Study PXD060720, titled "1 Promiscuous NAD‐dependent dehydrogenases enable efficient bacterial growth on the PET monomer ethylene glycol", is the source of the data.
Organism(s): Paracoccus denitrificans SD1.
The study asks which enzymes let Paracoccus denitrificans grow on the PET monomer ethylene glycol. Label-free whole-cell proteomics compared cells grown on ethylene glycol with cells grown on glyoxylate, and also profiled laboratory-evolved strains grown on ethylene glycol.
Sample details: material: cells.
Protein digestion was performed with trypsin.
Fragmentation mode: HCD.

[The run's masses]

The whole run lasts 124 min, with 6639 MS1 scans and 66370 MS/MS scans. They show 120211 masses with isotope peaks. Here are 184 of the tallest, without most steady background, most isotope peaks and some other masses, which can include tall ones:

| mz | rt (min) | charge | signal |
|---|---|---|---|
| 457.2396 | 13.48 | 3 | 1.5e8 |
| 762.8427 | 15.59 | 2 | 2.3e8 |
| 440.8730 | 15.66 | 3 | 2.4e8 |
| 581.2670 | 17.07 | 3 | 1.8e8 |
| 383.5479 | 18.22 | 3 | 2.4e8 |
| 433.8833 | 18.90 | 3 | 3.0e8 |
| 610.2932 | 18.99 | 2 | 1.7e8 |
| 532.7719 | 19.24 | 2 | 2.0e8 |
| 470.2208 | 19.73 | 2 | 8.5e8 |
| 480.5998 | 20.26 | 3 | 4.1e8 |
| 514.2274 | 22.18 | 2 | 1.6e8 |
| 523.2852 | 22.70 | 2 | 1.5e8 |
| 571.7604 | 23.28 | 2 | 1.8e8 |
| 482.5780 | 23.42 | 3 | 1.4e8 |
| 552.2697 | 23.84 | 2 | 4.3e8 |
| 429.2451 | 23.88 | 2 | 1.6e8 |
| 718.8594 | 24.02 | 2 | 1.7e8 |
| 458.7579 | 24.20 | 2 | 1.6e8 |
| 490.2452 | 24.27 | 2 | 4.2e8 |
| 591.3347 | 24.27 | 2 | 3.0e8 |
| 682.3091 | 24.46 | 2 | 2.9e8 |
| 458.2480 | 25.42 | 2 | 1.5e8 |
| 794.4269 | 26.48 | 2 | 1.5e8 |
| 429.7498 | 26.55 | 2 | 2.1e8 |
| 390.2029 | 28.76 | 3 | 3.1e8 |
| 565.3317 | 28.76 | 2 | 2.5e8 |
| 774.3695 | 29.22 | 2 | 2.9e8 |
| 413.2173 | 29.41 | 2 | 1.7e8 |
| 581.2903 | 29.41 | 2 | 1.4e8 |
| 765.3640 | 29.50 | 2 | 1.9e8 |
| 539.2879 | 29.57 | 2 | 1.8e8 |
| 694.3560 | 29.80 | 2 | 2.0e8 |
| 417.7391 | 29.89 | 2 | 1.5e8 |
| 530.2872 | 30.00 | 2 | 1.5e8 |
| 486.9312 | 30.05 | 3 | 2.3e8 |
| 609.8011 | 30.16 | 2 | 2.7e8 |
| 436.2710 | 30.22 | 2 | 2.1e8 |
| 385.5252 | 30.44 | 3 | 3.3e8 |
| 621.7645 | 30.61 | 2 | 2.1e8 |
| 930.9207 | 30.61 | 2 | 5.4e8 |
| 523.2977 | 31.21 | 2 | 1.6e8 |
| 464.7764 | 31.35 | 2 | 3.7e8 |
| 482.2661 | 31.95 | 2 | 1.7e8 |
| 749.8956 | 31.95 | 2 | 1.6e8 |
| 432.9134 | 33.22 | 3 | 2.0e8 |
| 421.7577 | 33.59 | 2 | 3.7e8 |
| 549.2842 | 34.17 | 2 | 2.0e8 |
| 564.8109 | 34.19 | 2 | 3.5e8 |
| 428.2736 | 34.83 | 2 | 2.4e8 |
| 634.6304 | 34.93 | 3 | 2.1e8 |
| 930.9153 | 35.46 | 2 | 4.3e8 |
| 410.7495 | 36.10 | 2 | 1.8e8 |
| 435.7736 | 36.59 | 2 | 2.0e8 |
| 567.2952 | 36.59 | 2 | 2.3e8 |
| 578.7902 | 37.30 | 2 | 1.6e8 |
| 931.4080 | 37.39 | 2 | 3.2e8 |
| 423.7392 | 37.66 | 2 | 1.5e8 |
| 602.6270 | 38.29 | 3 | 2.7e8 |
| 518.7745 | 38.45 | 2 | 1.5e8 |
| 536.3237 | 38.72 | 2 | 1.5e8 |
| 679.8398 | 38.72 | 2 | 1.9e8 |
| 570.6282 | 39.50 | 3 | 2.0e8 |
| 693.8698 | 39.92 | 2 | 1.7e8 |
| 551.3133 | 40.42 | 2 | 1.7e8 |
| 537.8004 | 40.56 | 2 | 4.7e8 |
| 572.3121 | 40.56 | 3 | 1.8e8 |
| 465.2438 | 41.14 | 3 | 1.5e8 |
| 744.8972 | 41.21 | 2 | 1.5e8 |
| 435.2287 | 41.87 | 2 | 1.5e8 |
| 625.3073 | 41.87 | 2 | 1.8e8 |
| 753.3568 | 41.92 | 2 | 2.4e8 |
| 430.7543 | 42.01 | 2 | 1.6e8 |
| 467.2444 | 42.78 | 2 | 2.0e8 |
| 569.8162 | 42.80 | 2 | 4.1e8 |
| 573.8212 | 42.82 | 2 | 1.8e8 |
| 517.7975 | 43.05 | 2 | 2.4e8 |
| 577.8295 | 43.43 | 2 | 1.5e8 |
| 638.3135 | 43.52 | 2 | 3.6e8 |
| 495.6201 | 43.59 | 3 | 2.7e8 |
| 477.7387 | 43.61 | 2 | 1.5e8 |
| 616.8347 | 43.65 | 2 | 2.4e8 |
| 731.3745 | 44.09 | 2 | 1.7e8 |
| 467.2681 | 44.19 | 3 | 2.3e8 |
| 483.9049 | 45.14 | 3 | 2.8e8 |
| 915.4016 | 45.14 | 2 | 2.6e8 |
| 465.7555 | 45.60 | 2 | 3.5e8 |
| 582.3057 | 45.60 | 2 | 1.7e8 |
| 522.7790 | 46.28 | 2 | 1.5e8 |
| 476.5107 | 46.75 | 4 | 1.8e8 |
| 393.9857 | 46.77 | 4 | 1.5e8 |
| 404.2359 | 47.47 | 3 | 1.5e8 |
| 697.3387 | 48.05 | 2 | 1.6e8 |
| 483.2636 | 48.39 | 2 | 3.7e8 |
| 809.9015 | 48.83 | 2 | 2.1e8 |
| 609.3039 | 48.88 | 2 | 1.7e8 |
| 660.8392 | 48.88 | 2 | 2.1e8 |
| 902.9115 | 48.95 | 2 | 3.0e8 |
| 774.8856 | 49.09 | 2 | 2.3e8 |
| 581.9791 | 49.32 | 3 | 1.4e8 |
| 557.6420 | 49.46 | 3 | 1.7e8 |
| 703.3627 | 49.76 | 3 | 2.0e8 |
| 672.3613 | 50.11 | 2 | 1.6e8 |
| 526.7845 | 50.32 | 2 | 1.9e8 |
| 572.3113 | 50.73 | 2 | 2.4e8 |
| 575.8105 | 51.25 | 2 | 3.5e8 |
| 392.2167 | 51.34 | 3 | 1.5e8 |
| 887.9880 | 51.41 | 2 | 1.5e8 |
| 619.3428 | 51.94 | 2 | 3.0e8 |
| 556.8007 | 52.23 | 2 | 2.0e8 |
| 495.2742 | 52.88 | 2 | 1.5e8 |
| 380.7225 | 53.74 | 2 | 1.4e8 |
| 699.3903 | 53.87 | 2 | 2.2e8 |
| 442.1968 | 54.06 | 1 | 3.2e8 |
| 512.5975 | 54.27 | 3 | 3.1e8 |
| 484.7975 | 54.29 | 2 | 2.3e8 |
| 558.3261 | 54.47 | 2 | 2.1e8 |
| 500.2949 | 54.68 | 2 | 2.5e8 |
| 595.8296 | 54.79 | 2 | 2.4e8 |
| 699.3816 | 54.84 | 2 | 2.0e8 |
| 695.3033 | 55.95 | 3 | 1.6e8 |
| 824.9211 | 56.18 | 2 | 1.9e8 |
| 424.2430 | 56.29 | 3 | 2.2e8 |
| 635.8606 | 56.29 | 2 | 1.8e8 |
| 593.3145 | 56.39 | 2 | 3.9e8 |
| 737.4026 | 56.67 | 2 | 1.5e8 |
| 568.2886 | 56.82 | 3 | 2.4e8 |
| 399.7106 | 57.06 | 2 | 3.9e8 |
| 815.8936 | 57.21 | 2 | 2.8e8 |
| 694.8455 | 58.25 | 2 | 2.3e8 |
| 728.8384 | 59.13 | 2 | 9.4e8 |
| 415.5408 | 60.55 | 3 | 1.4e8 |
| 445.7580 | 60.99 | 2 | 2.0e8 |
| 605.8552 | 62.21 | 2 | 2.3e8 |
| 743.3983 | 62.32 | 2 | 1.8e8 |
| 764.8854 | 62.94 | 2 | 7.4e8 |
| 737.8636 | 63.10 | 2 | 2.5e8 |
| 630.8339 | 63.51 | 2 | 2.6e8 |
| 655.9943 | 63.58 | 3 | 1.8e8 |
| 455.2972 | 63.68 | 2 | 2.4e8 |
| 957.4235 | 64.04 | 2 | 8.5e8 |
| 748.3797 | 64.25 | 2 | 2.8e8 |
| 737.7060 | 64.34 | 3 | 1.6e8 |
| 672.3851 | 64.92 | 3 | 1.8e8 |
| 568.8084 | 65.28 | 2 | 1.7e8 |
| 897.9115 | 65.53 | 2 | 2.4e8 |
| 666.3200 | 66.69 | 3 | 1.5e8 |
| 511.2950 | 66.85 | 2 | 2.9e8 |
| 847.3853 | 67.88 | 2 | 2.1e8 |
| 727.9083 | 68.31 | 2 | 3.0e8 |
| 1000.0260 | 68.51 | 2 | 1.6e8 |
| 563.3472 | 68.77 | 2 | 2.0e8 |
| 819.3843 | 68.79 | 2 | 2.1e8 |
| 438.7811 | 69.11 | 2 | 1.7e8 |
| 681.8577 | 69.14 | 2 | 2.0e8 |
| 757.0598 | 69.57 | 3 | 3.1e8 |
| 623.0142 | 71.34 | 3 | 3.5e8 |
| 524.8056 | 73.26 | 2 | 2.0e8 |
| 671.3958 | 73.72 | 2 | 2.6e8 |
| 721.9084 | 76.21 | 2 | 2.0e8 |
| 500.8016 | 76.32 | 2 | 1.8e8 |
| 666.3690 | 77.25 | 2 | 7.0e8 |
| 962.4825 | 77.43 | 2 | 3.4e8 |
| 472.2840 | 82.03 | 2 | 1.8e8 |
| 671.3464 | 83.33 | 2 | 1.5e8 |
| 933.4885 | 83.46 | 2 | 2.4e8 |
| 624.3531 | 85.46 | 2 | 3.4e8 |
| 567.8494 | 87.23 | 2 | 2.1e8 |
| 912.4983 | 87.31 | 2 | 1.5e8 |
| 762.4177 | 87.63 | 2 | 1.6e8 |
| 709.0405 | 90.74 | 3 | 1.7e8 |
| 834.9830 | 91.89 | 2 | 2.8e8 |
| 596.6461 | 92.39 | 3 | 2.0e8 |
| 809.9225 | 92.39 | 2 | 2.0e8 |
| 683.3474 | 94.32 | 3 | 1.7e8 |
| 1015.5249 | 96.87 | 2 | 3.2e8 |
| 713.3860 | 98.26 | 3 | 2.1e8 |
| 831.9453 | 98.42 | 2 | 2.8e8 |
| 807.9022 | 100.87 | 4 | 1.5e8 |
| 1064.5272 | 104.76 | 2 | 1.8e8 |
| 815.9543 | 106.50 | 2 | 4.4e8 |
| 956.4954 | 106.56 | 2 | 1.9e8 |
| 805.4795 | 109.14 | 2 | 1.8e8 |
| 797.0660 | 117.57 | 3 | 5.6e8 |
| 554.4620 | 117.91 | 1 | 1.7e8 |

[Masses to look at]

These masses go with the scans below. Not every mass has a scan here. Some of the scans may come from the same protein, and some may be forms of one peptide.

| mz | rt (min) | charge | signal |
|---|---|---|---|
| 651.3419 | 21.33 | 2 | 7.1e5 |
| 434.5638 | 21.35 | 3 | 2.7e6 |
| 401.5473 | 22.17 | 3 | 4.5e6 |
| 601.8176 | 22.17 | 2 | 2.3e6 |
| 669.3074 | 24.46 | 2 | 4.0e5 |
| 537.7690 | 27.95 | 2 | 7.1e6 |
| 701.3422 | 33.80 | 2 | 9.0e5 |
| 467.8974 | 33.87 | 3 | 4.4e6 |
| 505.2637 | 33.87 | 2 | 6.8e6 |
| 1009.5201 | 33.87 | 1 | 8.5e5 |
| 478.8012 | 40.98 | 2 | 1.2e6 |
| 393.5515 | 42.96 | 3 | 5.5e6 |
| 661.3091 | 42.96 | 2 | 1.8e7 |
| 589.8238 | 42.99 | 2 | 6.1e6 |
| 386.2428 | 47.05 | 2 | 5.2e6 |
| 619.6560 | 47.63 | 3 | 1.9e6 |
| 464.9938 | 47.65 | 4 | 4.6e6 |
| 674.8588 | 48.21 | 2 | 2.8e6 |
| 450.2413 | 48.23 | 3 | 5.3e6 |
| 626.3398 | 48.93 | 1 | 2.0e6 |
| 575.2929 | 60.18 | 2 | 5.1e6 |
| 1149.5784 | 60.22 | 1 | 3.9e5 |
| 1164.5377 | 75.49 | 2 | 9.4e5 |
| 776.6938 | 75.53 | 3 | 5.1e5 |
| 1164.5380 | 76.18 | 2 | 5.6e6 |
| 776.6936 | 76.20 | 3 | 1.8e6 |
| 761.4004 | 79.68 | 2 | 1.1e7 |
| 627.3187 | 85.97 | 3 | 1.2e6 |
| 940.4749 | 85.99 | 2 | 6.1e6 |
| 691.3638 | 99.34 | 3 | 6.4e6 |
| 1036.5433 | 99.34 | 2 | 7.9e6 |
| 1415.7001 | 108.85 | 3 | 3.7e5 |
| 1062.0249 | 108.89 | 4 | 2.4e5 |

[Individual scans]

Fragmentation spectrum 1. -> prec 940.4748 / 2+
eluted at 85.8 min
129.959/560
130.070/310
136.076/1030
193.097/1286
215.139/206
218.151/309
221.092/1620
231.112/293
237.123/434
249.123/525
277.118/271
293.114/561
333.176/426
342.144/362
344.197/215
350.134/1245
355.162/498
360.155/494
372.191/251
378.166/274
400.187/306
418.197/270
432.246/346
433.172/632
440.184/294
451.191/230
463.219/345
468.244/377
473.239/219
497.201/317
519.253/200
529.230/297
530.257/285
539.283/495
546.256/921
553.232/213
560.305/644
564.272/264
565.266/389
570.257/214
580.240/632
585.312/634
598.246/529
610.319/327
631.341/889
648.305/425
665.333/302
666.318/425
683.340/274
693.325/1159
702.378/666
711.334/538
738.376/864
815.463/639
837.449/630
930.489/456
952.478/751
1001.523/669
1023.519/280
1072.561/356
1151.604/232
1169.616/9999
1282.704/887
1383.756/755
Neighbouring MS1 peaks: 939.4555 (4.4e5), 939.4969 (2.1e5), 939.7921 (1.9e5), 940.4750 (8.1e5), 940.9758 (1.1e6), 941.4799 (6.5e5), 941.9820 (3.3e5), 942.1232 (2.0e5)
Fragment matches: 136.076 immonium Y, 193.097 a2, 215.139 internal TL, 218.151 y2, 221.092 b2, 231.112 internal FT-H2O, 249.123 internal FT, 277.118 internal EF, 293.114 internal YE, 333.176 y3, 350.134 b3, 355.162 internal PAAD, 360.155 internal EFT-H2O, 378.166 internal EFT, 432.246 y4, 440.184 internal YEF, 468.244 internal PAADL, 497.201 b4, 539.283 internal PAADLA, 560.305 y5, 570.257 a5, 580.240 b5-H2O, 585.312 y12++, 598.246 b5, 631.341 y6, 683.340 a6, 693.325 b6-H2O, 702.378 y7, 711.334 b6, 815.463 y8, 930.489 y9, 1001.523 y10, 1072.561 y11, 1151.604 y12-H2O, 1169.616 y12, 1282.704 y13, 1383.756 y14
ID: GYEFTLPAADLAAQVDAK
Posterior probability: 0.99
Source protein: Trigger factor (tig, A1B0F4)

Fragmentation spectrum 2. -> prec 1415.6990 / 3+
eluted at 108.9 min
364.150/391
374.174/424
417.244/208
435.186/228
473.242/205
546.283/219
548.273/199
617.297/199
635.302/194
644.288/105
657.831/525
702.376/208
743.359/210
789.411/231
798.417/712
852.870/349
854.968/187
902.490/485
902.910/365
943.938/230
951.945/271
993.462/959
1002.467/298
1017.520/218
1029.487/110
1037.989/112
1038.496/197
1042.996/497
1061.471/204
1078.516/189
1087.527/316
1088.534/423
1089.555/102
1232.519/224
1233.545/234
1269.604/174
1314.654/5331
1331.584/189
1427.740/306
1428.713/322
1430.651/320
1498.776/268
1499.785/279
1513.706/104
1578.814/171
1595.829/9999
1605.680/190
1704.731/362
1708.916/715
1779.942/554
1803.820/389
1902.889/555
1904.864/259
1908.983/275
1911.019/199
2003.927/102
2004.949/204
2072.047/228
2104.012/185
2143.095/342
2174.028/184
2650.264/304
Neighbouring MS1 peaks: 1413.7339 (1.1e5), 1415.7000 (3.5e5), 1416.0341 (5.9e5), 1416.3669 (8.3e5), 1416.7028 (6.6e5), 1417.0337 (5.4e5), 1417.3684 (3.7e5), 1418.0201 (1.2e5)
Fragment matches: 364.150 internal AYE, 374.174 b3, 417.244 y3, 435.186 internal AYEA, 473.242 b4, 546.283 y4, 657.831 y12++, 702.376 y6, 789.411 y7, 798.417 y15++, 852.870 b15++, 854.968 y16++, 902.490 y8, 951.945 b17++, 993.462 b18-H2O++, 1002.467 b18++, 1017.520 y9, 1042.996 b19-H2O++, 1061.471 b9, 1078.516 b20-H2O++, 1087.527 b20++, 1314.654 y12, 1427.740 y13, 1498.776 y14, 1499.785 y14 isotope, 1578.814 y15-NH3, 1595.829 y15, 1605.680 b14, 1704.731 b15, 1708.916 y16, 1779.942 y17, 1803.820 b16, 1902.889 b17, 1908.983 y18, 2003.927 b18, 2072.047 y19, 2143.095 y20, 2174.028 b20, 2650.264 b24
ID: IEMVN(deam)GETWKEGDDVVVTVAYEALPAIPEADLSGVELER
Posterior probability: 0.90
Source protein: Trigger factor (tig, A1B0F4)

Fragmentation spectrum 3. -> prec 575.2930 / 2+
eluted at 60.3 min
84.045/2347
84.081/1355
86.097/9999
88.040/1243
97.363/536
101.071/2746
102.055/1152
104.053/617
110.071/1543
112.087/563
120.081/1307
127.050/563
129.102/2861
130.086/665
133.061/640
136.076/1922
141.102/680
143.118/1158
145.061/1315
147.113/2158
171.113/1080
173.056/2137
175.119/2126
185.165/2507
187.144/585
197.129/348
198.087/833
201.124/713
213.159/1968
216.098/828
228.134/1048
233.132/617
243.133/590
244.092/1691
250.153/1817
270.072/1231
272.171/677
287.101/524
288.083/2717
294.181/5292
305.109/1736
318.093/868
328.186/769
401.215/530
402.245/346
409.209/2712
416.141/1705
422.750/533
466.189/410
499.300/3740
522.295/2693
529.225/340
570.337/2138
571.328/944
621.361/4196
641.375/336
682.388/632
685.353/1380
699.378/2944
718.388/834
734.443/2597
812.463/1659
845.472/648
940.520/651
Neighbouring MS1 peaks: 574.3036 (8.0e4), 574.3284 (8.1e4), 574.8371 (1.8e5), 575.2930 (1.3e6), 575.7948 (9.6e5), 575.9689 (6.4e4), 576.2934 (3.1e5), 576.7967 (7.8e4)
Fragment matches: 84.045 immonium Q-NH3, 84.081 immonium K-NH3, 86.097 immonium L/I, 88.040 a1, 101.071 immonium Q, 120.081 immonium F, 129.102 y1-H2O, 130.086 y1-NH3, 145.061 a2, 147.113 y1, 173.056 b2, 185.165 internal IV-CO, 213.159 internal IV, 216.098 internal DQ-CO, 244.092 internal DQ, 270.072 b3-H2O, 288.083 b3, 294.181 y2, 328.186 internal VID, 409.209 y3, 416.141 b4, 422.750 y7-H2O++, 522.295 y4, 529.225 b5, 621.361 y5, 734.443 y6, 845.472 y7-NH3
ID: DGDQIVIDFK
Posterior probability: 0.99
Source protein: Trigger factor (tig, A1B0F4)

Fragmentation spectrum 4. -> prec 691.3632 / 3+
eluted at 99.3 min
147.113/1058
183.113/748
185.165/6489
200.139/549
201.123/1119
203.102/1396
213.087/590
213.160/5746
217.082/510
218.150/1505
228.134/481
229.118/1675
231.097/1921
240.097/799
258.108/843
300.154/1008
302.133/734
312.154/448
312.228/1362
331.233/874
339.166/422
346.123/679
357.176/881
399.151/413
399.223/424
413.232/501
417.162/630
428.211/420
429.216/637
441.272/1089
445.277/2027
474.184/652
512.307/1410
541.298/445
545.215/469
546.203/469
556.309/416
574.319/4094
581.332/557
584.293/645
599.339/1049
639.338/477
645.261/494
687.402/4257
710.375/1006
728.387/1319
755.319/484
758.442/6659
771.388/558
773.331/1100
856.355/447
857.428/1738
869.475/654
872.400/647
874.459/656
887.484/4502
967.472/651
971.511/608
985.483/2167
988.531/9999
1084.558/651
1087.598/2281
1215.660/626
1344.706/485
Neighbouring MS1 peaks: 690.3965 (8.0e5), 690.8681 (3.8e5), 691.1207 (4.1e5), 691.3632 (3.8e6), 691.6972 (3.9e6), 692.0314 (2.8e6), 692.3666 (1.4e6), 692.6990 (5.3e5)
Fragment matches: 147.113 y1, 185.165 a2, 200.139 y2-H2O, 201.123 y2-NH3, 203.102 internal TE-CO, 213.087 internal TE-H2O, 213.160 b2, 217.082 internal SE, 218.150 y2, 228.134 internal QV, 229.118 internal VE, 231.097 internal TE, 240.097 internal EQ-H2O, 258.108 internal EQ, 300.154 internal VEA, 302.133 internal TEA, 312.228 b3, 331.233 y3, 339.166 internal EQV-H2O, 346.123 internal SEE, 357.176 internal EQV, 399.223 internal VVEA, 417.162 internal EASE, 428.211 internal ALEN, 441.272 b4, 445.277 y4, 474.184 internal SEEQ, 512.307 b5, 556.309 y5-H2O, 574.319 y5, 581.332 b6-H2O, 599.339 b6, 687.402 y6, 710.375 b7-H2O, 728.387 b7, 758.442 y7, 857.428 b8, 869.475 y8-H2O, 887.484 y8, 967.472 b9-H2O, 971.511 y9-NH3, 985.483 b9, 988.531 y9, 1084.558 b10, 1087.598 y10, 1215.660 y11, 1344.706 y12
ID: LVVEASEEQVTEALENLAK
Posterior probability: 0.99
Source protein: Trigger factor (tig, A1B0F4)

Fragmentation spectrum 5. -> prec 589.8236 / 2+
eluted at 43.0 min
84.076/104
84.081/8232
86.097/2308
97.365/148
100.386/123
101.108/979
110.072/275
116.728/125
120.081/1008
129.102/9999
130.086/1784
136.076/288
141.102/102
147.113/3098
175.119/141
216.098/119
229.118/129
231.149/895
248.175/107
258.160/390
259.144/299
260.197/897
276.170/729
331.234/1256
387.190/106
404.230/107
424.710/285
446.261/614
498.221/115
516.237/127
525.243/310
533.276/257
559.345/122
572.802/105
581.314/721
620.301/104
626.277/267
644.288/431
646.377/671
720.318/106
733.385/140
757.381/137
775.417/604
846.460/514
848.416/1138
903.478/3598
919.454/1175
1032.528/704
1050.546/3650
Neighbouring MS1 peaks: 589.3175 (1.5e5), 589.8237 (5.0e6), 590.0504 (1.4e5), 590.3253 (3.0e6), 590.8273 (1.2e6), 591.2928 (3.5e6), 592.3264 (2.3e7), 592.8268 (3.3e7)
Fragment matches: 84.081 immonium K-NH3, 86.097 immonium L/I, 101.108 a1, 120.081 immonium F, 129.102 y1-H2O, 130.086 y1-NH3, 147.113 y1, 229.118 internal LD, 248.175 a2, 258.160 b2-H2O, 259.144 b2-NH3, 260.197 y2, 276.170 b2, 331.234 y3, 387.190 internal SLDA, 404.230 b4, 424.710 b8++, 446.261 y4, 533.276 b5, 559.345 y5, 581.314 precursor-NH3++, 620.301 b6, 646.377 y6, 733.385 b7, 775.417 y7, 846.460 y8, 848.416 b8, 903.478 y9, 919.454 b9, 1032.528 b10, 1050.546 y10
ID: KFGAESLDALK
Posterior probability: 0.99
Source protein: Trigger factor (tig, A1B0F4)

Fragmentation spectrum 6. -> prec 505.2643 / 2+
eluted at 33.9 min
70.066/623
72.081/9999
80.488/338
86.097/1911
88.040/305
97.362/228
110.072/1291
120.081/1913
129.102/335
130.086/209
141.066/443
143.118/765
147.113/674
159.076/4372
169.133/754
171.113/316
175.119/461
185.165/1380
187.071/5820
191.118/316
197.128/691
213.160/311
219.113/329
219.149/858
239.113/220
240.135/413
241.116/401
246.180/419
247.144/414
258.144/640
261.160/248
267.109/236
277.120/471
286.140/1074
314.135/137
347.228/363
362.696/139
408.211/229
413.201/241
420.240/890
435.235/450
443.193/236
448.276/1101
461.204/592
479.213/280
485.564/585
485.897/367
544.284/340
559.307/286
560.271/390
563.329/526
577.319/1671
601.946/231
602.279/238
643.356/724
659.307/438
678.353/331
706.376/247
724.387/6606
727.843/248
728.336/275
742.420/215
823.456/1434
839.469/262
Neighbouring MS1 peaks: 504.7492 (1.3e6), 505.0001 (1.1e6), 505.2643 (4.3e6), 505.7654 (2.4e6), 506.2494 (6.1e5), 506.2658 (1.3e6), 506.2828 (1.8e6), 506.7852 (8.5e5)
Fragment matches: 72.081 immonium V, 88.040 a1, 120.081 immonium F, 129.102 y1-H2O, 130.086 y1-NH3, 143.118 internal AV-CO, 147.113 y1, 159.076 a2, 171.113 internal AV, 187.071 b2, 219.149 internal VF-CO, 246.180 y2, 247.144 internal VF, 258.144 a3, 277.120 internal FE, 286.140 b3, 347.228 y3, 362.696 y6++, 448.276 y4, 479.213 internal FETT, 559.307 y5-H2O, 577.319 y5, 706.376 y6-H2O, 724.387 y6, 823.456 y7
ID: DAVFETTVK
Posterior probability: 0.99
Source protein: Trigger factor (tig, A1B0F4)

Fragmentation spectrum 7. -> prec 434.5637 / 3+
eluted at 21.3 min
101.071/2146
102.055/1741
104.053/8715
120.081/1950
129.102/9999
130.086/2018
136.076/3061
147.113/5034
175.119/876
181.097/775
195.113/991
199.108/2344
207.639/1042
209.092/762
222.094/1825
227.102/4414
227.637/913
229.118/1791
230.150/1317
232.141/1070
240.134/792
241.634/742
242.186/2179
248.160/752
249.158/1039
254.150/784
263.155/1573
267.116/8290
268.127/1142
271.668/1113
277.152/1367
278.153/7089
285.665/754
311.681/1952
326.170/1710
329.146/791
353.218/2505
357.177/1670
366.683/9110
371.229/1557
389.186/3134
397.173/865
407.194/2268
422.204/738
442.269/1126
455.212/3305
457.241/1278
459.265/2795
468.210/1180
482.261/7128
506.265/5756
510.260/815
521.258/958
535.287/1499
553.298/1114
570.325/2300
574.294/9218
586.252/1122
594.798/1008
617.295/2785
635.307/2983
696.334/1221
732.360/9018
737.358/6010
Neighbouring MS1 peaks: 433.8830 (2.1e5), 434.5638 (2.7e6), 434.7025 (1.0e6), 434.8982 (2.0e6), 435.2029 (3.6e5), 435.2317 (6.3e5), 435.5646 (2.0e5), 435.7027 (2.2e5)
Fragment matches: 101.071 immonium Q, 102.055 immonium E, 104.053 immonium M, 129.102 y1-H2O, 130.086 y1-NH3, 147.113 y1, 199.108 internal PE-CO, 209.092 internal PE-H2O, 227.102 internal PE, 229.118 internal EV, 242.186 b2, 277.152 b5-NH3++, 278.153 y2, 285.665 b5++, 326.170 internal PEV, 329.146 internal EAQ, 353.218 b3-H2O, 366.683 y6++, 371.229 b3, 389.186 y3-H2O, 407.194 y3, 422.204 y7-NH3++, 442.269 b4, 455.212 internal PEVE, 457.241 internal KEAQ, 506.265 y4, 553.298 b5-NH3, 570.325 b5, 586.252 internal PEVEM, 594.798 y10++, 617.295 y5-H2O, 635.307 y5, 732.360 y6
ID: LKEAQPEVEMK
Posterior probability: 0.99
Source protein: Trigger factor (tig, A1B0F4)

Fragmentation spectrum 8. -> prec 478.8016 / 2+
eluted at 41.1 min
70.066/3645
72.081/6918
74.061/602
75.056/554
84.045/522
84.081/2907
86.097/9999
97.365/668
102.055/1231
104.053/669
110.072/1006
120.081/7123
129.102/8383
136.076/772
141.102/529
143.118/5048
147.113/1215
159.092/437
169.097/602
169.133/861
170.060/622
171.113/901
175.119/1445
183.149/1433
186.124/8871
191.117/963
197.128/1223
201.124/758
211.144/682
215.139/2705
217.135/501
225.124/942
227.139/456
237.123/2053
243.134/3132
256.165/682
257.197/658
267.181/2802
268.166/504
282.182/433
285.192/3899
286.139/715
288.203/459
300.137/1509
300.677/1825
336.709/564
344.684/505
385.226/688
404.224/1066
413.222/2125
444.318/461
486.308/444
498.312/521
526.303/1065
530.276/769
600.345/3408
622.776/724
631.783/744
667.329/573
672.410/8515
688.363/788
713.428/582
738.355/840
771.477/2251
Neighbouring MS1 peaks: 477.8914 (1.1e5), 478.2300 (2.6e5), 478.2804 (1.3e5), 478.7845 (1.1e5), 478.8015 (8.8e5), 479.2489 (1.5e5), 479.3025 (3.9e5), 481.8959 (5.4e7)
Fragment matches: 70.066 immonium P, 72.081 immonium V, 84.081 immonium K-NH3, 86.097 immonium L/I, 104.053 immonium M, 129.102 y1-H2O, 147.113 y1, 169.097 b2-NH3, 169.133 internal VP-CO, 186.124 b2, 197.128 internal VP, 257.197 a3, 267.181 b3-H2O, 268.166 b3-NH3, 285.192 b3, 300.137 internal PMA, 336.709 y6++, 413.222 internal PMAL, 444.318 y4, 526.303 internal PMALL, 672.410 y6, 771.477 y7
ID: GKVPMALLK
Posterior probability: 0.98
Source protein: Trigger factor (tig, A1B0F4)

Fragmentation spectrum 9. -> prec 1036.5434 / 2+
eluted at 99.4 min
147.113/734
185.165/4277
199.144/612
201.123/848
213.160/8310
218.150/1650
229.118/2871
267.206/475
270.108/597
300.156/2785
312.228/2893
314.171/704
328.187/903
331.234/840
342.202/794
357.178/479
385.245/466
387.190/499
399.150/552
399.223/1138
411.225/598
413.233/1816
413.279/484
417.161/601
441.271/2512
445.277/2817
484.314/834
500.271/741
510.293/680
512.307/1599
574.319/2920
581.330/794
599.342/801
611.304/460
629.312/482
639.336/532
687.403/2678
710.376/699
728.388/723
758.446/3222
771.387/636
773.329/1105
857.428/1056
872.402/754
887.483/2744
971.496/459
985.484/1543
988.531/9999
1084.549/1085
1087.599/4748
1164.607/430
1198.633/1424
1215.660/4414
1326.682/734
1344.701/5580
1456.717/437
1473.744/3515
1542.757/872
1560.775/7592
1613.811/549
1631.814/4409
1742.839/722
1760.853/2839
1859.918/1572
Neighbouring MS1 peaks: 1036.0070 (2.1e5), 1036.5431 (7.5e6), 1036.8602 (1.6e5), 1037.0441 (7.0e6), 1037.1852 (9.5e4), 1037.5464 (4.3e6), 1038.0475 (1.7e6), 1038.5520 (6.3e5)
Same neutral mass as scan 4, in a different charge state and at about the same time. The peaks in common include that scan's y5, y6, y7, y8, y9, y10, y11 and y12.
Fragment matches: 147.113 y1, 185.165 a2, 199.144 internal VV, 201.123 y2-NH3, 213.160 b2, 218.150 y2, 229.118 internal VE, 300.156 internal VEA, 312.228 b3, 314.171 internal EAL, 328.187 internal VVE, 331.234 y3, 357.178 internal EQV, 387.190 internal VEAS, 399.223 internal VVEA, 413.279 a4, 417.161 internal EASE, 441.271 b4, 445.277 y4, 484.314 a5, 512.307 b5, 574.319 y5, 581.330 b6-H2O, 599.342 b6, 687.403 y6, 710.376 b7-H2O, 728.388 b7, 758.446 y7, 857.428 b8, 887.483 y8, 971.496 y9-NH3, 985.484 b9, 988.531 y9, 1084.549 b10, 1087.599 y10, 1198.633 y11-NH3, 1215.660 y11, 1326.682 y12-H2O, 1344.701 y12, 1456.717 y13-NH3, 1473.744 y13, 1542.757 y14-H2O, 1560.775 y14, 1613.811 y15-H2O, 1631.814 y15, 1742.839 y16-H2O, 1760.853 y16, 1859.918 y17
ID: LVVEASEEQVTEALENLAK
Posterior probability: 0.99
Source protein: Trigger factor (tig, A1B0F4)

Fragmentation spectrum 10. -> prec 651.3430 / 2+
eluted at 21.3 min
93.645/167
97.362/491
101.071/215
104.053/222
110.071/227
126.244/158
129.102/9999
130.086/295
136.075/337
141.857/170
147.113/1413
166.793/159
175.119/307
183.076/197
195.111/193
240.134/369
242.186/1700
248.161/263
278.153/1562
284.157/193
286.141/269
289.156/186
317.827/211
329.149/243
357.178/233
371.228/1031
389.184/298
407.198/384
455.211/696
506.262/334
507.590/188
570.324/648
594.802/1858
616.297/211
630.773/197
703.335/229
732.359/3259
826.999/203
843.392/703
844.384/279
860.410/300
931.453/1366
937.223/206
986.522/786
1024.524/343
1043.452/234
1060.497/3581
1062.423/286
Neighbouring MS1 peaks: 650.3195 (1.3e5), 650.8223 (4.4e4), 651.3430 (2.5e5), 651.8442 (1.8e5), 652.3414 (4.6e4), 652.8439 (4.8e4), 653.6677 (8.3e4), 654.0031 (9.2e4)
Same neutral mass as scan 7, in a different charge state and at about the same time. Shared peaks include that scan's b3, b5, y1, y2, y3, y4, y6 and y10++.
Fragment matches: 101.071 immonium Q, 104.053 immonium M, 129.102 y1-H2O, 130.086 y1-NH3, 147.113 y1, 242.186 b2, 278.153 y2, 371.228 b3, 389.184 y3-H2O, 407.198 y3, 455.211 internal PEVE, 506.262 y4, 570.324 b5, 594.802 y10++, 732.359 y6, 843.392 y7-NH3, 860.410 y7, 931.453 y8, 1024.524 b9, 1060.497 y9
ID: LKEAQPEVEMK
Posterior probability: 0.99
Source protein: Trigger factor (tig, A1B0F4)

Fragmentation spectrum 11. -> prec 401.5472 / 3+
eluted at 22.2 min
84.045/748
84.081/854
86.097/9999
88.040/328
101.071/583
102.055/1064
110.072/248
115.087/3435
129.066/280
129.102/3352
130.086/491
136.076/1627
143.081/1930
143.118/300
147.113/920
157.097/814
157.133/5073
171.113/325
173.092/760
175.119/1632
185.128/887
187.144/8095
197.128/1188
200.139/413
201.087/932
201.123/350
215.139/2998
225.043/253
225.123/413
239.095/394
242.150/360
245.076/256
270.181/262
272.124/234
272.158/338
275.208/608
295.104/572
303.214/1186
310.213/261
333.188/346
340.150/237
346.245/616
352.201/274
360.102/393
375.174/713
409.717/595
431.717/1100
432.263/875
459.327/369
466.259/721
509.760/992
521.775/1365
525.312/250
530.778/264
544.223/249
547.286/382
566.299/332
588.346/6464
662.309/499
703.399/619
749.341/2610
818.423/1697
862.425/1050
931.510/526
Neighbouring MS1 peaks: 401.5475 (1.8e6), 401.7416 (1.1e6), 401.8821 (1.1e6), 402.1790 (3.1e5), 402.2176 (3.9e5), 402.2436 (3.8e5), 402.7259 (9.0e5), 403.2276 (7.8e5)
Fragment matches: 84.045 immonium E-H2O, 84.081 immonium K-NH3, 86.097 immonium L/I, 88.040 immonium D, 102.055 immonium E, 115.087 a2, 129.102 y1-H2O, 130.086 y1-NH3, 143.081 b2, 147.113 y1, 272.124 b3, 275.208 y2, 346.245 y3, 352.201 y6++, 360.102 internal DDE, 409.717 y7++, 459.327 y4, 466.259 y8++, 521.775 y9-H2O++, 530.778 y9++, 566.299 y10++, 703.399 y6, 818.423 y7, 931.510 y8
ID: AAEIDDELAKK
Posterior probability: 0.99
Source protein: Trigger factor (tig, A1B0F4)

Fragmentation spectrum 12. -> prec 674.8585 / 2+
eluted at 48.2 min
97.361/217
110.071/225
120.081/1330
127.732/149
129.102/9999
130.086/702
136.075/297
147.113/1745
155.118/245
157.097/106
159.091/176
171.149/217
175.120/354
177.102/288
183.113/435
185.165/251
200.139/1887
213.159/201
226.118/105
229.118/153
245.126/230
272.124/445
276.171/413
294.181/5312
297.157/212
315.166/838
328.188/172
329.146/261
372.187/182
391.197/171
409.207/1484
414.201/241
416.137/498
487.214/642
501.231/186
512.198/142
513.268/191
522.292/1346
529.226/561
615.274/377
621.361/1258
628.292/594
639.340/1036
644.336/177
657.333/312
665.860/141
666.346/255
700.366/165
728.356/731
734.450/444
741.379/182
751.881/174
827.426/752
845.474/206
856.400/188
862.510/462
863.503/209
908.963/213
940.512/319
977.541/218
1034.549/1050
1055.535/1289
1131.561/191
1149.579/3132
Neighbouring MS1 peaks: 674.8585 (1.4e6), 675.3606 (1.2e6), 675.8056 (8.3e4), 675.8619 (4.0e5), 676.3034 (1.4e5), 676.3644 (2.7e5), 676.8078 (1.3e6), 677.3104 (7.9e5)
Relative to scan 3, this peptide measures about 199.13 Da heavier. Recurring here: scan 3's y1, y2, y3, y4, y5 and y6. Shifted by that mass: that scan's b2 to 372.187 (b4 here), b3 to 487.214 (b5 here), b4 to 615.274 (b6 here), b5 to 728.356 (b7 here).
Fragment matches: 120.081 immonium F, 129.102 y1-H2O, 130.086 y1-NH3, 147.113 y1, 183.113 b2-NH3, 185.165 internal IV-CO, 200.139 b2, 213.159 internal IV, 229.118 internal ID, 276.171 y2-H2O, 294.181 y2, 297.157 b3-H2O, 315.166 b3, 328.188 internal VID, 372.187 b4, 391.197 y3-H2O, 409.207 y3, 414.201 internal GDQI, 487.214 b5, 522.292 y4, 615.274 b6, 621.361 y5, 639.340 y11++, 665.860 precursor-H2O++, 666.346 precursor-NH3++, 700.366 a7, 728.356 b7, 734.450 y6, 827.426 b8, 845.474 y7-NH3, 862.510 y7, 940.512 b9, 1034.549 y9, 1055.535 b10, 1131.561 y10-H2O, 1149.579 y10
ID: AKDGDQIVIDFK
Posterior probability: 0.99
Source protein: Trigger factor (tig, A1B0F4)

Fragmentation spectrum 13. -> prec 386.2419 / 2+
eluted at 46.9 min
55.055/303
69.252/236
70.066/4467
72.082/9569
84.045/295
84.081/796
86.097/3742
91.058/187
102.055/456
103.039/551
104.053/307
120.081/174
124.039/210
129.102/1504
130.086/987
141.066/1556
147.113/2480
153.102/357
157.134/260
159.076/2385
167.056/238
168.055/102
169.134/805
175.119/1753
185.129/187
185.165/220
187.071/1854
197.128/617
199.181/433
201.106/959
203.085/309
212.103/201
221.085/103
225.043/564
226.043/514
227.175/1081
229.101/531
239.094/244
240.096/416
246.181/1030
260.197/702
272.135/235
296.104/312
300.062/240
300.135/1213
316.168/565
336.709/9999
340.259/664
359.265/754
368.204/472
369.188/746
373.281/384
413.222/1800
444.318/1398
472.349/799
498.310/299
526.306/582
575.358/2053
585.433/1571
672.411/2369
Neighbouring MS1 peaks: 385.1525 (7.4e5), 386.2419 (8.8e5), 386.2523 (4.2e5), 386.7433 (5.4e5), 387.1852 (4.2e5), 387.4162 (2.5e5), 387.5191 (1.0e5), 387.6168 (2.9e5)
Against scan 8, this peptide measures about 185.12 Da lighter. Shared peaks include scan 8's y1, y4, y6 and y6++.
Fragment matches: 70.066 immonium P, 72.082 immonium V, 84.081 immonium K-NH3, 86.097 immonium L/I, 104.053 immonium M, 129.102 y1-H2O, 130.086 y1-NH3, 147.113 y1, 157.134 internal AL-CO, 169.134 a2, 185.129 internal AL, 197.128 b2, 199.181 internal LL-CO, 201.106 internal PM-CO, 203.085 internal MA, 227.175 internal LL, 229.101 internal PM, 260.197 y2, 300.135 internal PMA, 316.168 internal MAL, 336.709 y6++, 373.281 y3, 413.222 internal PMAL, 444.318 y4, 526.306 internal PMALL, 575.358 y5, 672.411 y6
ID: VPMALLK
Posterior probability: 0.99
Source protein: Trigger factor (tig, A1B0F4)

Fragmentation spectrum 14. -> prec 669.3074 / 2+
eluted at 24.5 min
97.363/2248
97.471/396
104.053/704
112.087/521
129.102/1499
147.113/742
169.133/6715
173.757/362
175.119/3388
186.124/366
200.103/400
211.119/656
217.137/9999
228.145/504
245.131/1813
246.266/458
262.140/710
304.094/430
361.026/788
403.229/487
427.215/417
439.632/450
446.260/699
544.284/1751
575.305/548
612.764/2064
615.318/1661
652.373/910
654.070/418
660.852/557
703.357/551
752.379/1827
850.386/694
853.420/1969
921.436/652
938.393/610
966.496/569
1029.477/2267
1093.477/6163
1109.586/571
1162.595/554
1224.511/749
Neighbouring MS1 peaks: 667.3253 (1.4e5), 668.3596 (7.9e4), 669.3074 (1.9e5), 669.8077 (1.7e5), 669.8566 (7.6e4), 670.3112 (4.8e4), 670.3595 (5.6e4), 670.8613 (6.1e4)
Fragment matches: 104.053 immonium M, 129.102 y1-H2O, 147.113 y1, 217.137 a2, 245.131 b2, 262.140 y2, 304.094 internal MGD, 446.260 y4, 575.305 y5, 612.764 y11++, 703.357 y6, 850.386 y7, 921.436 y8, 1029.477 y10-CH4SO, 1093.477 y10, 1224.511 y11
ID: IMGDAM(ox)QEAIDK
Posterior probability: 0.99
Source protein: Trigger factor (tig, A1B0F4)

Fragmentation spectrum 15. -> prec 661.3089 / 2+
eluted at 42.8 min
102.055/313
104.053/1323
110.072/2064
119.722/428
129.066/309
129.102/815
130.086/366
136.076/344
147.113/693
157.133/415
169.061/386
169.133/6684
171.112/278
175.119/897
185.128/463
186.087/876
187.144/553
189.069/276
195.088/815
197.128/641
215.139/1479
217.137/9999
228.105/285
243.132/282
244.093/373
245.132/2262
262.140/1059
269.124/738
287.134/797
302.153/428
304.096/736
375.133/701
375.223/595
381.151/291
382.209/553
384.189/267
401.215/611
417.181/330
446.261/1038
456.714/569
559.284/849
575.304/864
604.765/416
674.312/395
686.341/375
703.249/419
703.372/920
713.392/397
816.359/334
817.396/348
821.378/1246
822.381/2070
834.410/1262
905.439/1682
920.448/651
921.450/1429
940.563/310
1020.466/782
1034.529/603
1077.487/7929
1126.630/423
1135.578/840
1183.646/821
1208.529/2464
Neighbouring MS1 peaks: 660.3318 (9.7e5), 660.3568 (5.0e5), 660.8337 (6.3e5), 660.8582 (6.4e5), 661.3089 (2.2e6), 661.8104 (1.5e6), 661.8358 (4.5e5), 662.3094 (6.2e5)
Relative to scan 14, this peptide measures about 16.00 Da lighter. The peaks in common include that scan's b2, y1, y2, y4 and y5. Moved by the same mass, divided by the ion's charge: scan 14's y8 to 905.439, y10 to 1077.487, y11 to 1208.529, y11++ to 604.765.
Fragment matches: 102.055 immonium E, 104.053 immonium M, 129.102 y1-H2O, 130.086 y1-NH3, 147.113 y1, 157.133 internal AI-CO, 185.128 internal AI, 189.069 internal MG, 217.137 a2, 244.093 internal GDA, 245.132 b2, 262.140 y2, 302.153 b3, 304.096 internal MGD, 375.133 internal MGDA, 375.223 y3, 417.181 b4, 446.261 y4, 575.304 y5, 604.765 y11++, 686.341 y6-NH3, 834.410 y7, 905.439 y8, 1020.466 y9, 1077.487 y10, 1208.529 y11
ID: IMGDAMQEAIDK
Posterior probability: 0.99
Source protein: Trigger factor (tig, A1B0F4)

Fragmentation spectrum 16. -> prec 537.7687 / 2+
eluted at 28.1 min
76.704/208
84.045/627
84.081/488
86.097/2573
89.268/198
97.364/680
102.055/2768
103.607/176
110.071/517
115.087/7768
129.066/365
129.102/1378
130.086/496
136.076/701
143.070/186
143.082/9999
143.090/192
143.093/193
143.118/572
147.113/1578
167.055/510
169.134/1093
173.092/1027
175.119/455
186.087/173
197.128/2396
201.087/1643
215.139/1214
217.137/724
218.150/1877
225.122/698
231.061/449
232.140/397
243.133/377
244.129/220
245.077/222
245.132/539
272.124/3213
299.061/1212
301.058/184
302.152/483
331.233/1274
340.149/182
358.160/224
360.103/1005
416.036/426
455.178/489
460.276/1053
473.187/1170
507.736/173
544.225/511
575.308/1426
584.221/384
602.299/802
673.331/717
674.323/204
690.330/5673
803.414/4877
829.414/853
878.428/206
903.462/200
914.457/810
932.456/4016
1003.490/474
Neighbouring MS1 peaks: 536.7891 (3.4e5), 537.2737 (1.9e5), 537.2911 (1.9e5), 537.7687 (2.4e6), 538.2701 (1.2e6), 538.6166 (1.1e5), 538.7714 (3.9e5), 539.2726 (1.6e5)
Relative to scan 11, the neutral mass is about 128.10 Da lighter. Shared peaks include scan 11's b2, b3 and y1. Shifted by that mass: that scan's y3 to 218.150 (y2 here), y4 to 331.233 (y3 here), y6 to 575.308 (y5 here), y7 to 690.330 (y6 here), y8 to 803.414 (y7 here).
Fragment matches: 84.045 immonium E-H2O, 84.081 immonium K-NH3, 86.097 immonium L/I, 102.055 immonium E, 115.087 a2, 129.102 y1-H2O, 130.086 y1-NH3, 143.082 b2, 147.113 y1, 173.092 internal AE-CO, 201.087 internal AE, 215.139 internal EI-CO, 218.150 y2, 225.122 internal EI-H2O, 231.061 internal DD, 243.133 internal EI, 244.129 a3, 245.077 internal DE, 272.124 b3, 331.233 y3, 340.149 internal EID-H2O, 358.160 internal EID, 360.103 internal DDE, 460.276 y4, 473.187 internal EIDD, 575.308 y5, 690.330 y6, 803.414 y7, 932.456 y8, 1003.490 y9
ID: AAEIDDELAK
Posterior probability: 0.99
Source protein: Trigger factor (tig, A1B0F4)

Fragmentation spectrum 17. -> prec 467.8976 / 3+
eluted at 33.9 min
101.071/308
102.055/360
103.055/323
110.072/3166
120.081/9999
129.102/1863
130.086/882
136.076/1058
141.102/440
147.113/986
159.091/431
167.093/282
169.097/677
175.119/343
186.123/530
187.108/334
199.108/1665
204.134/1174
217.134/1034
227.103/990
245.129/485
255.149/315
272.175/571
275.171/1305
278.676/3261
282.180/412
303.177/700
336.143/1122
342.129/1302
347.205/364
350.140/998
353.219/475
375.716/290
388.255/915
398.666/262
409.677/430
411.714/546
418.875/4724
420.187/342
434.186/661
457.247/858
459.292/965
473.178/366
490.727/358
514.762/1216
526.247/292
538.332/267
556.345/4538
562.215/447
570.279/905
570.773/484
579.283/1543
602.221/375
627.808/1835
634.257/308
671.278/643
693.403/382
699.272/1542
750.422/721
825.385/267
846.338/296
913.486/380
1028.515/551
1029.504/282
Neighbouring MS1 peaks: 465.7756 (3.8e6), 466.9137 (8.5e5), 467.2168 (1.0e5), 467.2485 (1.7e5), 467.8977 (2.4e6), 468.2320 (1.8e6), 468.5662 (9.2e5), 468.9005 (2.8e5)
Fragment matches: 102.055 immonium E, 110.072 immonium H, 120.081 immonium F, 129.102 y1-H2O, 130.086 y1-NH3, 136.076 immonium Y, 141.102 internal PA-CO, 147.113 y1, 169.097 internal PA, 186.123 y2-H2O, 187.108 y2-NH3, 199.108 internal PE-CO, 204.134 y2, 217.134 a2, 227.103 internal PE, 245.129 b2, 275.171 y3, 278.676 y6++, 282.180 internal PAL, 342.129 internal PED, 347.205 y7++, 353.219 internal PALA, 375.716 y8++, 388.255 y4, 418.875 y12+++, 457.247 y9++, 459.292 y5, 473.178 internal DYGH, 514.762 y10++, 556.345 y6, 562.215 internal PEDYG, 570.279 y11-H2O++, 570.773 y11-NH3++, 579.283 y11++, 627.808 y12++, 693.403 y7, 699.272 internal PEDYGH, 750.422 y8, 846.338 b7, 913.486 y9, 1028.515 y10
ID: FPEDYGHPALAGK
Posterior probability: 0.99
Source protein: Trigger factor (tig, A1B0F4)

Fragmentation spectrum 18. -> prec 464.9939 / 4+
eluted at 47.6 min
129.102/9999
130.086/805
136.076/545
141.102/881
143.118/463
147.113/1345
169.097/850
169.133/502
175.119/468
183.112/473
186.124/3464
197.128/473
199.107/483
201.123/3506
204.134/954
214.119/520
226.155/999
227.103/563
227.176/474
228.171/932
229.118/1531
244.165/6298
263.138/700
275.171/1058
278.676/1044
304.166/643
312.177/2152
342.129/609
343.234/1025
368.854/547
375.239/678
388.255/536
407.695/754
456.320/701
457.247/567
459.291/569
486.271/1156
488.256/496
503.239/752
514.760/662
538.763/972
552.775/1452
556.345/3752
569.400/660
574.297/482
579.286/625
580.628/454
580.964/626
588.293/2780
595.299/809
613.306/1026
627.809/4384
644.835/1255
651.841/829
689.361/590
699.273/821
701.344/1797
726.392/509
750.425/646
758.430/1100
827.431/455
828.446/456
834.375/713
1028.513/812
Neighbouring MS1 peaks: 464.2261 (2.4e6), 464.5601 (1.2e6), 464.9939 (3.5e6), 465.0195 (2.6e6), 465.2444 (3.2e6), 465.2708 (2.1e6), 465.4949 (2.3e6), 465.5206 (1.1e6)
Against scan 17, this peptide measures about 455.28 Da heavier. Shared peaks include that scan's y6, y6++, y8, y9++, y10, y10++, y11++ and y12++.
Fragment matches: 129.102 y1-H2O, 130.086 y1-NH3, 136.076 immonium Y, 147.113 y1, 186.124 y2-H2O, 201.123 a2, 204.134 y2, 229.118 b2, 275.171 y3, 278.676 y6++, 342.129 internal PED, 375.239 internal VKF, 388.255 y4, 457.247 y9++, 459.291 y5, 514.760 y10++, 556.345 y6, 579.286 y11++, 627.809 y12++, 699.273 internal PEDYGH, 701.344 y13++, 750.425 y8, 1028.513 y10
ID: VEVKFPEDYGHPALAGK
Posterior probability: 0.99
Source protein: Trigger factor (tig, A1B0F4)

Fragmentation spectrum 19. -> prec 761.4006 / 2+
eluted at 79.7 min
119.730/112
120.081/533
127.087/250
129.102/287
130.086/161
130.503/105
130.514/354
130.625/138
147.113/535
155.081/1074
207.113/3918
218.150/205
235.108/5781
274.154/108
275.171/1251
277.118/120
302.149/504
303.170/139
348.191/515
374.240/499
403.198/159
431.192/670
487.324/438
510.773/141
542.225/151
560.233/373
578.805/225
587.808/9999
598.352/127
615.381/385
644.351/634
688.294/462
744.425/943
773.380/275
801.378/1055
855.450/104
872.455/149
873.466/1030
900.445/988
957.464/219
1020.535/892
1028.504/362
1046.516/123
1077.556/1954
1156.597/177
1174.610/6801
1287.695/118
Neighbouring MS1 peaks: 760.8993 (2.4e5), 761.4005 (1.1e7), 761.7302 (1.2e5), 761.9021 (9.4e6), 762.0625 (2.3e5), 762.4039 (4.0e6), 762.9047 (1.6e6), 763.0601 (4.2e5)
Fragment matches: 120.081 immonium F, 127.087 internal PG-CO, 129.102 y1-H2O, 130.086 y1-NH3, 147.113 y1, 155.081 internal PG, 207.113 a2, 218.150 y2, 235.108 b2, 275.171 y3, 277.118 internal FE, 302.149 internal PGF, 348.191 b3, 374.240 y4, 431.192 internal PGFE, 487.324 y5, 510.773 y9++, 560.233 internal PGFEE, 578.805 y11-H2O++, 587.808 y11++, 598.352 y6-NH3, 615.381 y6, 644.351 y12++, 688.294 internal PGFEEQ, 744.425 y7, 855.450 y8-H2O, 873.466 y8, 1020.535 y9, 1077.556 y10, 1156.597 y11-H2O, 1174.610 y11, 1287.695 y12
ID: SFIPGFEEQLVGAK
Posterior probability: 0.99
Source protein: Trigger factor (tig, A1B0F4)

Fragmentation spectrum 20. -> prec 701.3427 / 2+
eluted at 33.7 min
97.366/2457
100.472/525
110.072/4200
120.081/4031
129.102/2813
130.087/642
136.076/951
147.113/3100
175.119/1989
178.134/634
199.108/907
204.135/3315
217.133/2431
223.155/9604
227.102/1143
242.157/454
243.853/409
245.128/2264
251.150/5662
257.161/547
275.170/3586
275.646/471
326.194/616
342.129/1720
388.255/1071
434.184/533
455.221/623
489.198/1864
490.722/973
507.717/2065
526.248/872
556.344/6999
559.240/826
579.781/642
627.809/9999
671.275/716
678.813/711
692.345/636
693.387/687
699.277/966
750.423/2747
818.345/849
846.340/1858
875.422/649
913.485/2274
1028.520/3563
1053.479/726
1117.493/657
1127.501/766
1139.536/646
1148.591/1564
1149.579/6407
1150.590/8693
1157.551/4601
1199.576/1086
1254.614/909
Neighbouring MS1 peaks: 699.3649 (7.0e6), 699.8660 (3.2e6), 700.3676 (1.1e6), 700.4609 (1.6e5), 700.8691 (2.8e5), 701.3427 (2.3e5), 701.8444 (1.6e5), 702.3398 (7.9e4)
The same neutral mass as scan 17, at another charge and at about the same time. Recurring here: that scan's y2, y3, y4, y6, y8, y9, y10 and y12++.
Fragment matches: 110.072 immonium H, 120.081 immonium F, 129.102 y1-H2O, 130.087 y1-NH3, 136.076 immonium Y, 147.113 y1, 199.108 internal PE-CO, 204.135 y2, 217.133 a2, 227.102 internal PE, 245.128 b2, 257.161 y3-H2O, 275.170 y3, 342.129 internal PED, 388.255 y4, 489.198 b4, 507.717 b9++, 556.344 y6, 627.809 y12++, 692.345 precursor-H2O++, 699.277 internal PEDYGH, 750.423 y8, 818.345 a7, 846.340 b7, 913.485 y9, 1028.520 y10, 1127.501 b10, 1139.536 y11-H2O, 1157.551 y11, 1254.614 y12
ID: FPEDYGHPALAGK
Posterior probability: 0.99
Source protein: Trigger factor (tig, A1B0F4)

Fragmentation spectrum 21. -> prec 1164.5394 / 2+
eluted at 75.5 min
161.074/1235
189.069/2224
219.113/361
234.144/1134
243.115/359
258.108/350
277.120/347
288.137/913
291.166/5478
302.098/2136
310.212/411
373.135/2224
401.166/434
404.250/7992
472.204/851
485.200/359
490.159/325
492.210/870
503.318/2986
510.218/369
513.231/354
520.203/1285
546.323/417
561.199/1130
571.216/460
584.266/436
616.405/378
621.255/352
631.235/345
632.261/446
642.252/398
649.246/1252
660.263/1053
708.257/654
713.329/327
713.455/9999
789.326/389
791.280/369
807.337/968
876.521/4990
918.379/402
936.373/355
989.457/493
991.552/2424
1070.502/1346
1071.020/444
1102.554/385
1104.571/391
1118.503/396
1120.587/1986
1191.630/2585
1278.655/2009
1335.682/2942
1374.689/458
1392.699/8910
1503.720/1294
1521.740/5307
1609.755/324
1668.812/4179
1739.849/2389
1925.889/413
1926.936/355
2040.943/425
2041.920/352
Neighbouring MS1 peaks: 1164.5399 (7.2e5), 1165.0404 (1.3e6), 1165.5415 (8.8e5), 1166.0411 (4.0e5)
Fragment matches: 161.074 a2, 189.069 b2, 219.113 internal AF, 234.144 y2, 258.108 internal GEA, 277.120 internal FE, 288.137 b3, 291.166 y3, 302.098 internal DGE, 310.212 internal PLV, 373.135 internal DGEA, 401.166 internal VDGE, 404.250 y4, 503.318 y5, 571.216 b6-H2O, 616.405 y6, 642.252 b7-H2O, 660.263 b7, 713.455 y7, 789.326 b8-H2O, 807.337 b8, 876.521 y8, 918.379 b9-H2O, 936.373 b9, 991.552 y9, 1070.502 y21++, 1120.587 y10, 1191.630 y11, 1278.655 y12, 1335.682 y13, 1374.689 y14-H2O, 1392.699 y14, 1503.720 y15-H2O, 1521.740 y15, 1668.812 y16, 1739.849 y17, 1925.889 y19, 2040.943 y20
ID: GMVDGEAFEGGSAEDYPLVLGSK
Posterior probability: 0.99
Source protein: Trigger factor (tig, A1B0F4)

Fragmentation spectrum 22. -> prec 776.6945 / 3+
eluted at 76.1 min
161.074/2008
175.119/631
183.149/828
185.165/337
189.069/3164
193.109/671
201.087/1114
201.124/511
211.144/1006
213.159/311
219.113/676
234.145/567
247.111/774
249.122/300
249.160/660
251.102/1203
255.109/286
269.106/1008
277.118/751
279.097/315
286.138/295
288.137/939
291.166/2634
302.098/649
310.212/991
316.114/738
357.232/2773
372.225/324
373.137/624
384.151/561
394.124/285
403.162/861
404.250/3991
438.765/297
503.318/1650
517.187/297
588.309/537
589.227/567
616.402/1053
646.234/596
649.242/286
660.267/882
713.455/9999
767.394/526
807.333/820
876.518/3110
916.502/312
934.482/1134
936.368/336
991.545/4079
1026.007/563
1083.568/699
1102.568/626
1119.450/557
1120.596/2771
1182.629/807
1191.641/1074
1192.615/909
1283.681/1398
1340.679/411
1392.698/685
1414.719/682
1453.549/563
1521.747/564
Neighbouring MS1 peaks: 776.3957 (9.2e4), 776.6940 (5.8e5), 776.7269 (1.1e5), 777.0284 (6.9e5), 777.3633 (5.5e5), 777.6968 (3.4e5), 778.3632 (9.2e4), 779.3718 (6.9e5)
Same neutral mass as scan 21, in a different charge state. The peaks in common include that scan's y5, y6, y7, y8, y9, y10, y14 and y15.
Fragment matches: 161.074 a2, 183.149 internal PL-CO, 185.165 internal LV-CO, 189.069 b2, 201.087 internal EA, 211.144 internal PL, 213.159 internal LV, 219.113 internal AF, 234.145 y2, 249.122 internal FE-CO, 251.102 internal DY-CO, 277.118 internal FE, 279.097 internal DY, 288.137 b3, 291.166 y3, 302.098 internal DGE, 310.212 internal PLV, 316.114 internal AED, 357.232 y7++, 373.137 internal DGEA, 403.162 b4, 404.250 y4, 438.765 y8++, 503.318 y5, 589.227 b6, 616.402 y6, 660.267 b7, 713.455 y7, 807.333 b8, 876.518 y8, 936.368 b9, 991.545 y9, 1102.568 y10-H2O, 1119.450 b12-H2O, 1120.596 y10, 1392.698 y14, 1521.747 y15
ID: GMVDGEAFEGGSAEDYPLVLGSK
Posterior probability: 0.99
Source protein: Trigger factor (tig, A1B0F4)

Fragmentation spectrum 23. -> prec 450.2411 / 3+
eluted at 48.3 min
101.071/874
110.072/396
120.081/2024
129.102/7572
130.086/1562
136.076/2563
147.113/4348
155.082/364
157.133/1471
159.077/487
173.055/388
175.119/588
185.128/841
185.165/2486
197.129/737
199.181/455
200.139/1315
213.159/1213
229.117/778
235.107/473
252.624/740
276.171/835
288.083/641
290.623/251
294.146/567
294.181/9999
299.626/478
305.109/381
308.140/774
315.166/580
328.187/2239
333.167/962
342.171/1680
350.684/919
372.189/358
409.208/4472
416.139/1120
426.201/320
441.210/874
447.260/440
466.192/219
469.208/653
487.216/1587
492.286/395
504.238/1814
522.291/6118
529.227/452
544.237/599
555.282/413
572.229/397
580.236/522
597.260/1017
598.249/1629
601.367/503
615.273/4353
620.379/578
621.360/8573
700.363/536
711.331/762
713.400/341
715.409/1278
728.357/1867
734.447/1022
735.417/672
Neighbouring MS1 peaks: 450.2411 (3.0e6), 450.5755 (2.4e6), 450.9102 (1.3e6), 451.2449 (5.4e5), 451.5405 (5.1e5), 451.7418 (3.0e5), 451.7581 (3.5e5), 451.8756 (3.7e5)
The same neutral mass as scan 12, at another charge and at about the same time. Shared peaks include scan 12's b6, b7, y1, y2, y3, y4, y5 and y6.
Fragment matches: 101.071 immonium Q, 120.081 immonium F, 129.102 y1-H2O, 130.086 y1-NH3, 147.113 y1, 173.055 internal DG, 185.165 internal IV-CO, 200.139 b2, 213.159 internal IV, 229.117 internal ID, 235.107 b5-H2O++, 276.171 y2-H2O, 288.083 internal DGD, 294.181 y2, 299.626 b6-NH3++, 308.140 b6++, 315.166 b3, 328.187 internal VID, 372.189 b4, 409.208 y3, 416.139 internal DGDQ, 469.208 b5-H2O, 487.216 b5, 522.291 y4, 597.260 b6-H2O, 598.249 b6-NH3, 615.273 b6, 621.360 y5, 700.363 a7, 711.331 b7-NH3, 728.357 b7, 734.447 y6
ID: AKDGDQIVIDFK
Posterior probability: 0.99
Source protein: Trigger factor (tig, A1B0F4)

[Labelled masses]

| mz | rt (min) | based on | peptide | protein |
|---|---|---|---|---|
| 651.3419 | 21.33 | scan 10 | LKEAQPEVEMK | tig |
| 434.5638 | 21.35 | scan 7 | LKEAQPEVEMK | tig |
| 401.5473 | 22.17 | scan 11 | AAEIDDELAKK | tig |
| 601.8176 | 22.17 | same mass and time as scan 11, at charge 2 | AAEIDDELAKK | tig |
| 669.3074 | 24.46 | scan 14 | IMGDAM(ox)QEAIDK | tig |
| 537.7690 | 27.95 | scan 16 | AAEIDDELAK | tig |
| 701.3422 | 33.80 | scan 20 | FPEDYGHPALAGK | tig |
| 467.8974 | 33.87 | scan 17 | FPEDYGHPALAGK | tig |
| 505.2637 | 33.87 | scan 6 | DAVFETTVK | tig |
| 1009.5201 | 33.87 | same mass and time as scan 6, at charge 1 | DAVFETTVK | tig |
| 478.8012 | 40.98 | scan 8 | GKVPMALLK | tig |
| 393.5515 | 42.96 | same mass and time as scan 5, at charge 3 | KFGAESLDALK | tig |
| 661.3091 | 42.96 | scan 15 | IMGDAMQEAIDK | tig |
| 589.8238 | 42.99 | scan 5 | KFGAESLDALK | tig |
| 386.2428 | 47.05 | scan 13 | VPMALLK | tig |
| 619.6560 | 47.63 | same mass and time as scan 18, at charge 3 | VEVKFPEDYGHPALAGK | tig |
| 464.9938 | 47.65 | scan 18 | VEVKFPEDYGHPALAGK | tig |
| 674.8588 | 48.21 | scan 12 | AKDGDQIVIDFK | tig |
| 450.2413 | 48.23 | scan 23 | AKDGDQIVIDFK | tig |
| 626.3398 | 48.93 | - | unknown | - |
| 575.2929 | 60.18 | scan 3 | DGDQIVIDFK | tig |
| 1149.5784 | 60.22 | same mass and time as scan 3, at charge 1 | DGDQIVIDFK | tig |
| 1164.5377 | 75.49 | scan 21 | GMVDGEAFEGGSAEDYPLVLGSK | tig |
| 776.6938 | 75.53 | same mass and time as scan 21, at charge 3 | GMVDGEAFEGGSAEDYPLVLGSK | tig |
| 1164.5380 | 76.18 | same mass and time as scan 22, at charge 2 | GMVDGEAFEGGSAEDYPLVLGSK | tig |
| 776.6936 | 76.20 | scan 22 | GMVDGEAFEGGSAEDYPLVLGSK | tig |
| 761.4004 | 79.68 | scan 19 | SFIPGFEEQLVGAK | tig |
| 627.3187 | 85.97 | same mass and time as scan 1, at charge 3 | GYEFTLPAADLAAQVDAK | tig |
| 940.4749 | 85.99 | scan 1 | GYEFTLPAADLAAQVDAK | tig |
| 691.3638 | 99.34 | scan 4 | LVVEASEEQVTEALENLAK | tig |
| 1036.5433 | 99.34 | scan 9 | LVVEASEEQVTEALENLAK | tig |
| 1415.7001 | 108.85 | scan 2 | IEMVN(deam)GETWKEGDDVVVTVAYEALPAIPEADLSGVELER | tig |
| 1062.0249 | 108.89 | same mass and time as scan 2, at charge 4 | IEMVN(deam)GETWKEGDDVVVTVAYEALPAIPEADLSGVELER | tig |

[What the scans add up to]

- Scans 1, 2, 3, 4, 5, 6, 7, 8, 9, 10, 11, 12, 13, 14, 15, 16, 17, 18, 19, 20, 21, 22 and 23: 17 peptides of Trigger factor (tig, A1B0F4). These scans cover residues 14-42, 47-55, 62-73, 92-149, 163-211, 218-243 and 250-270 of its 444 residues.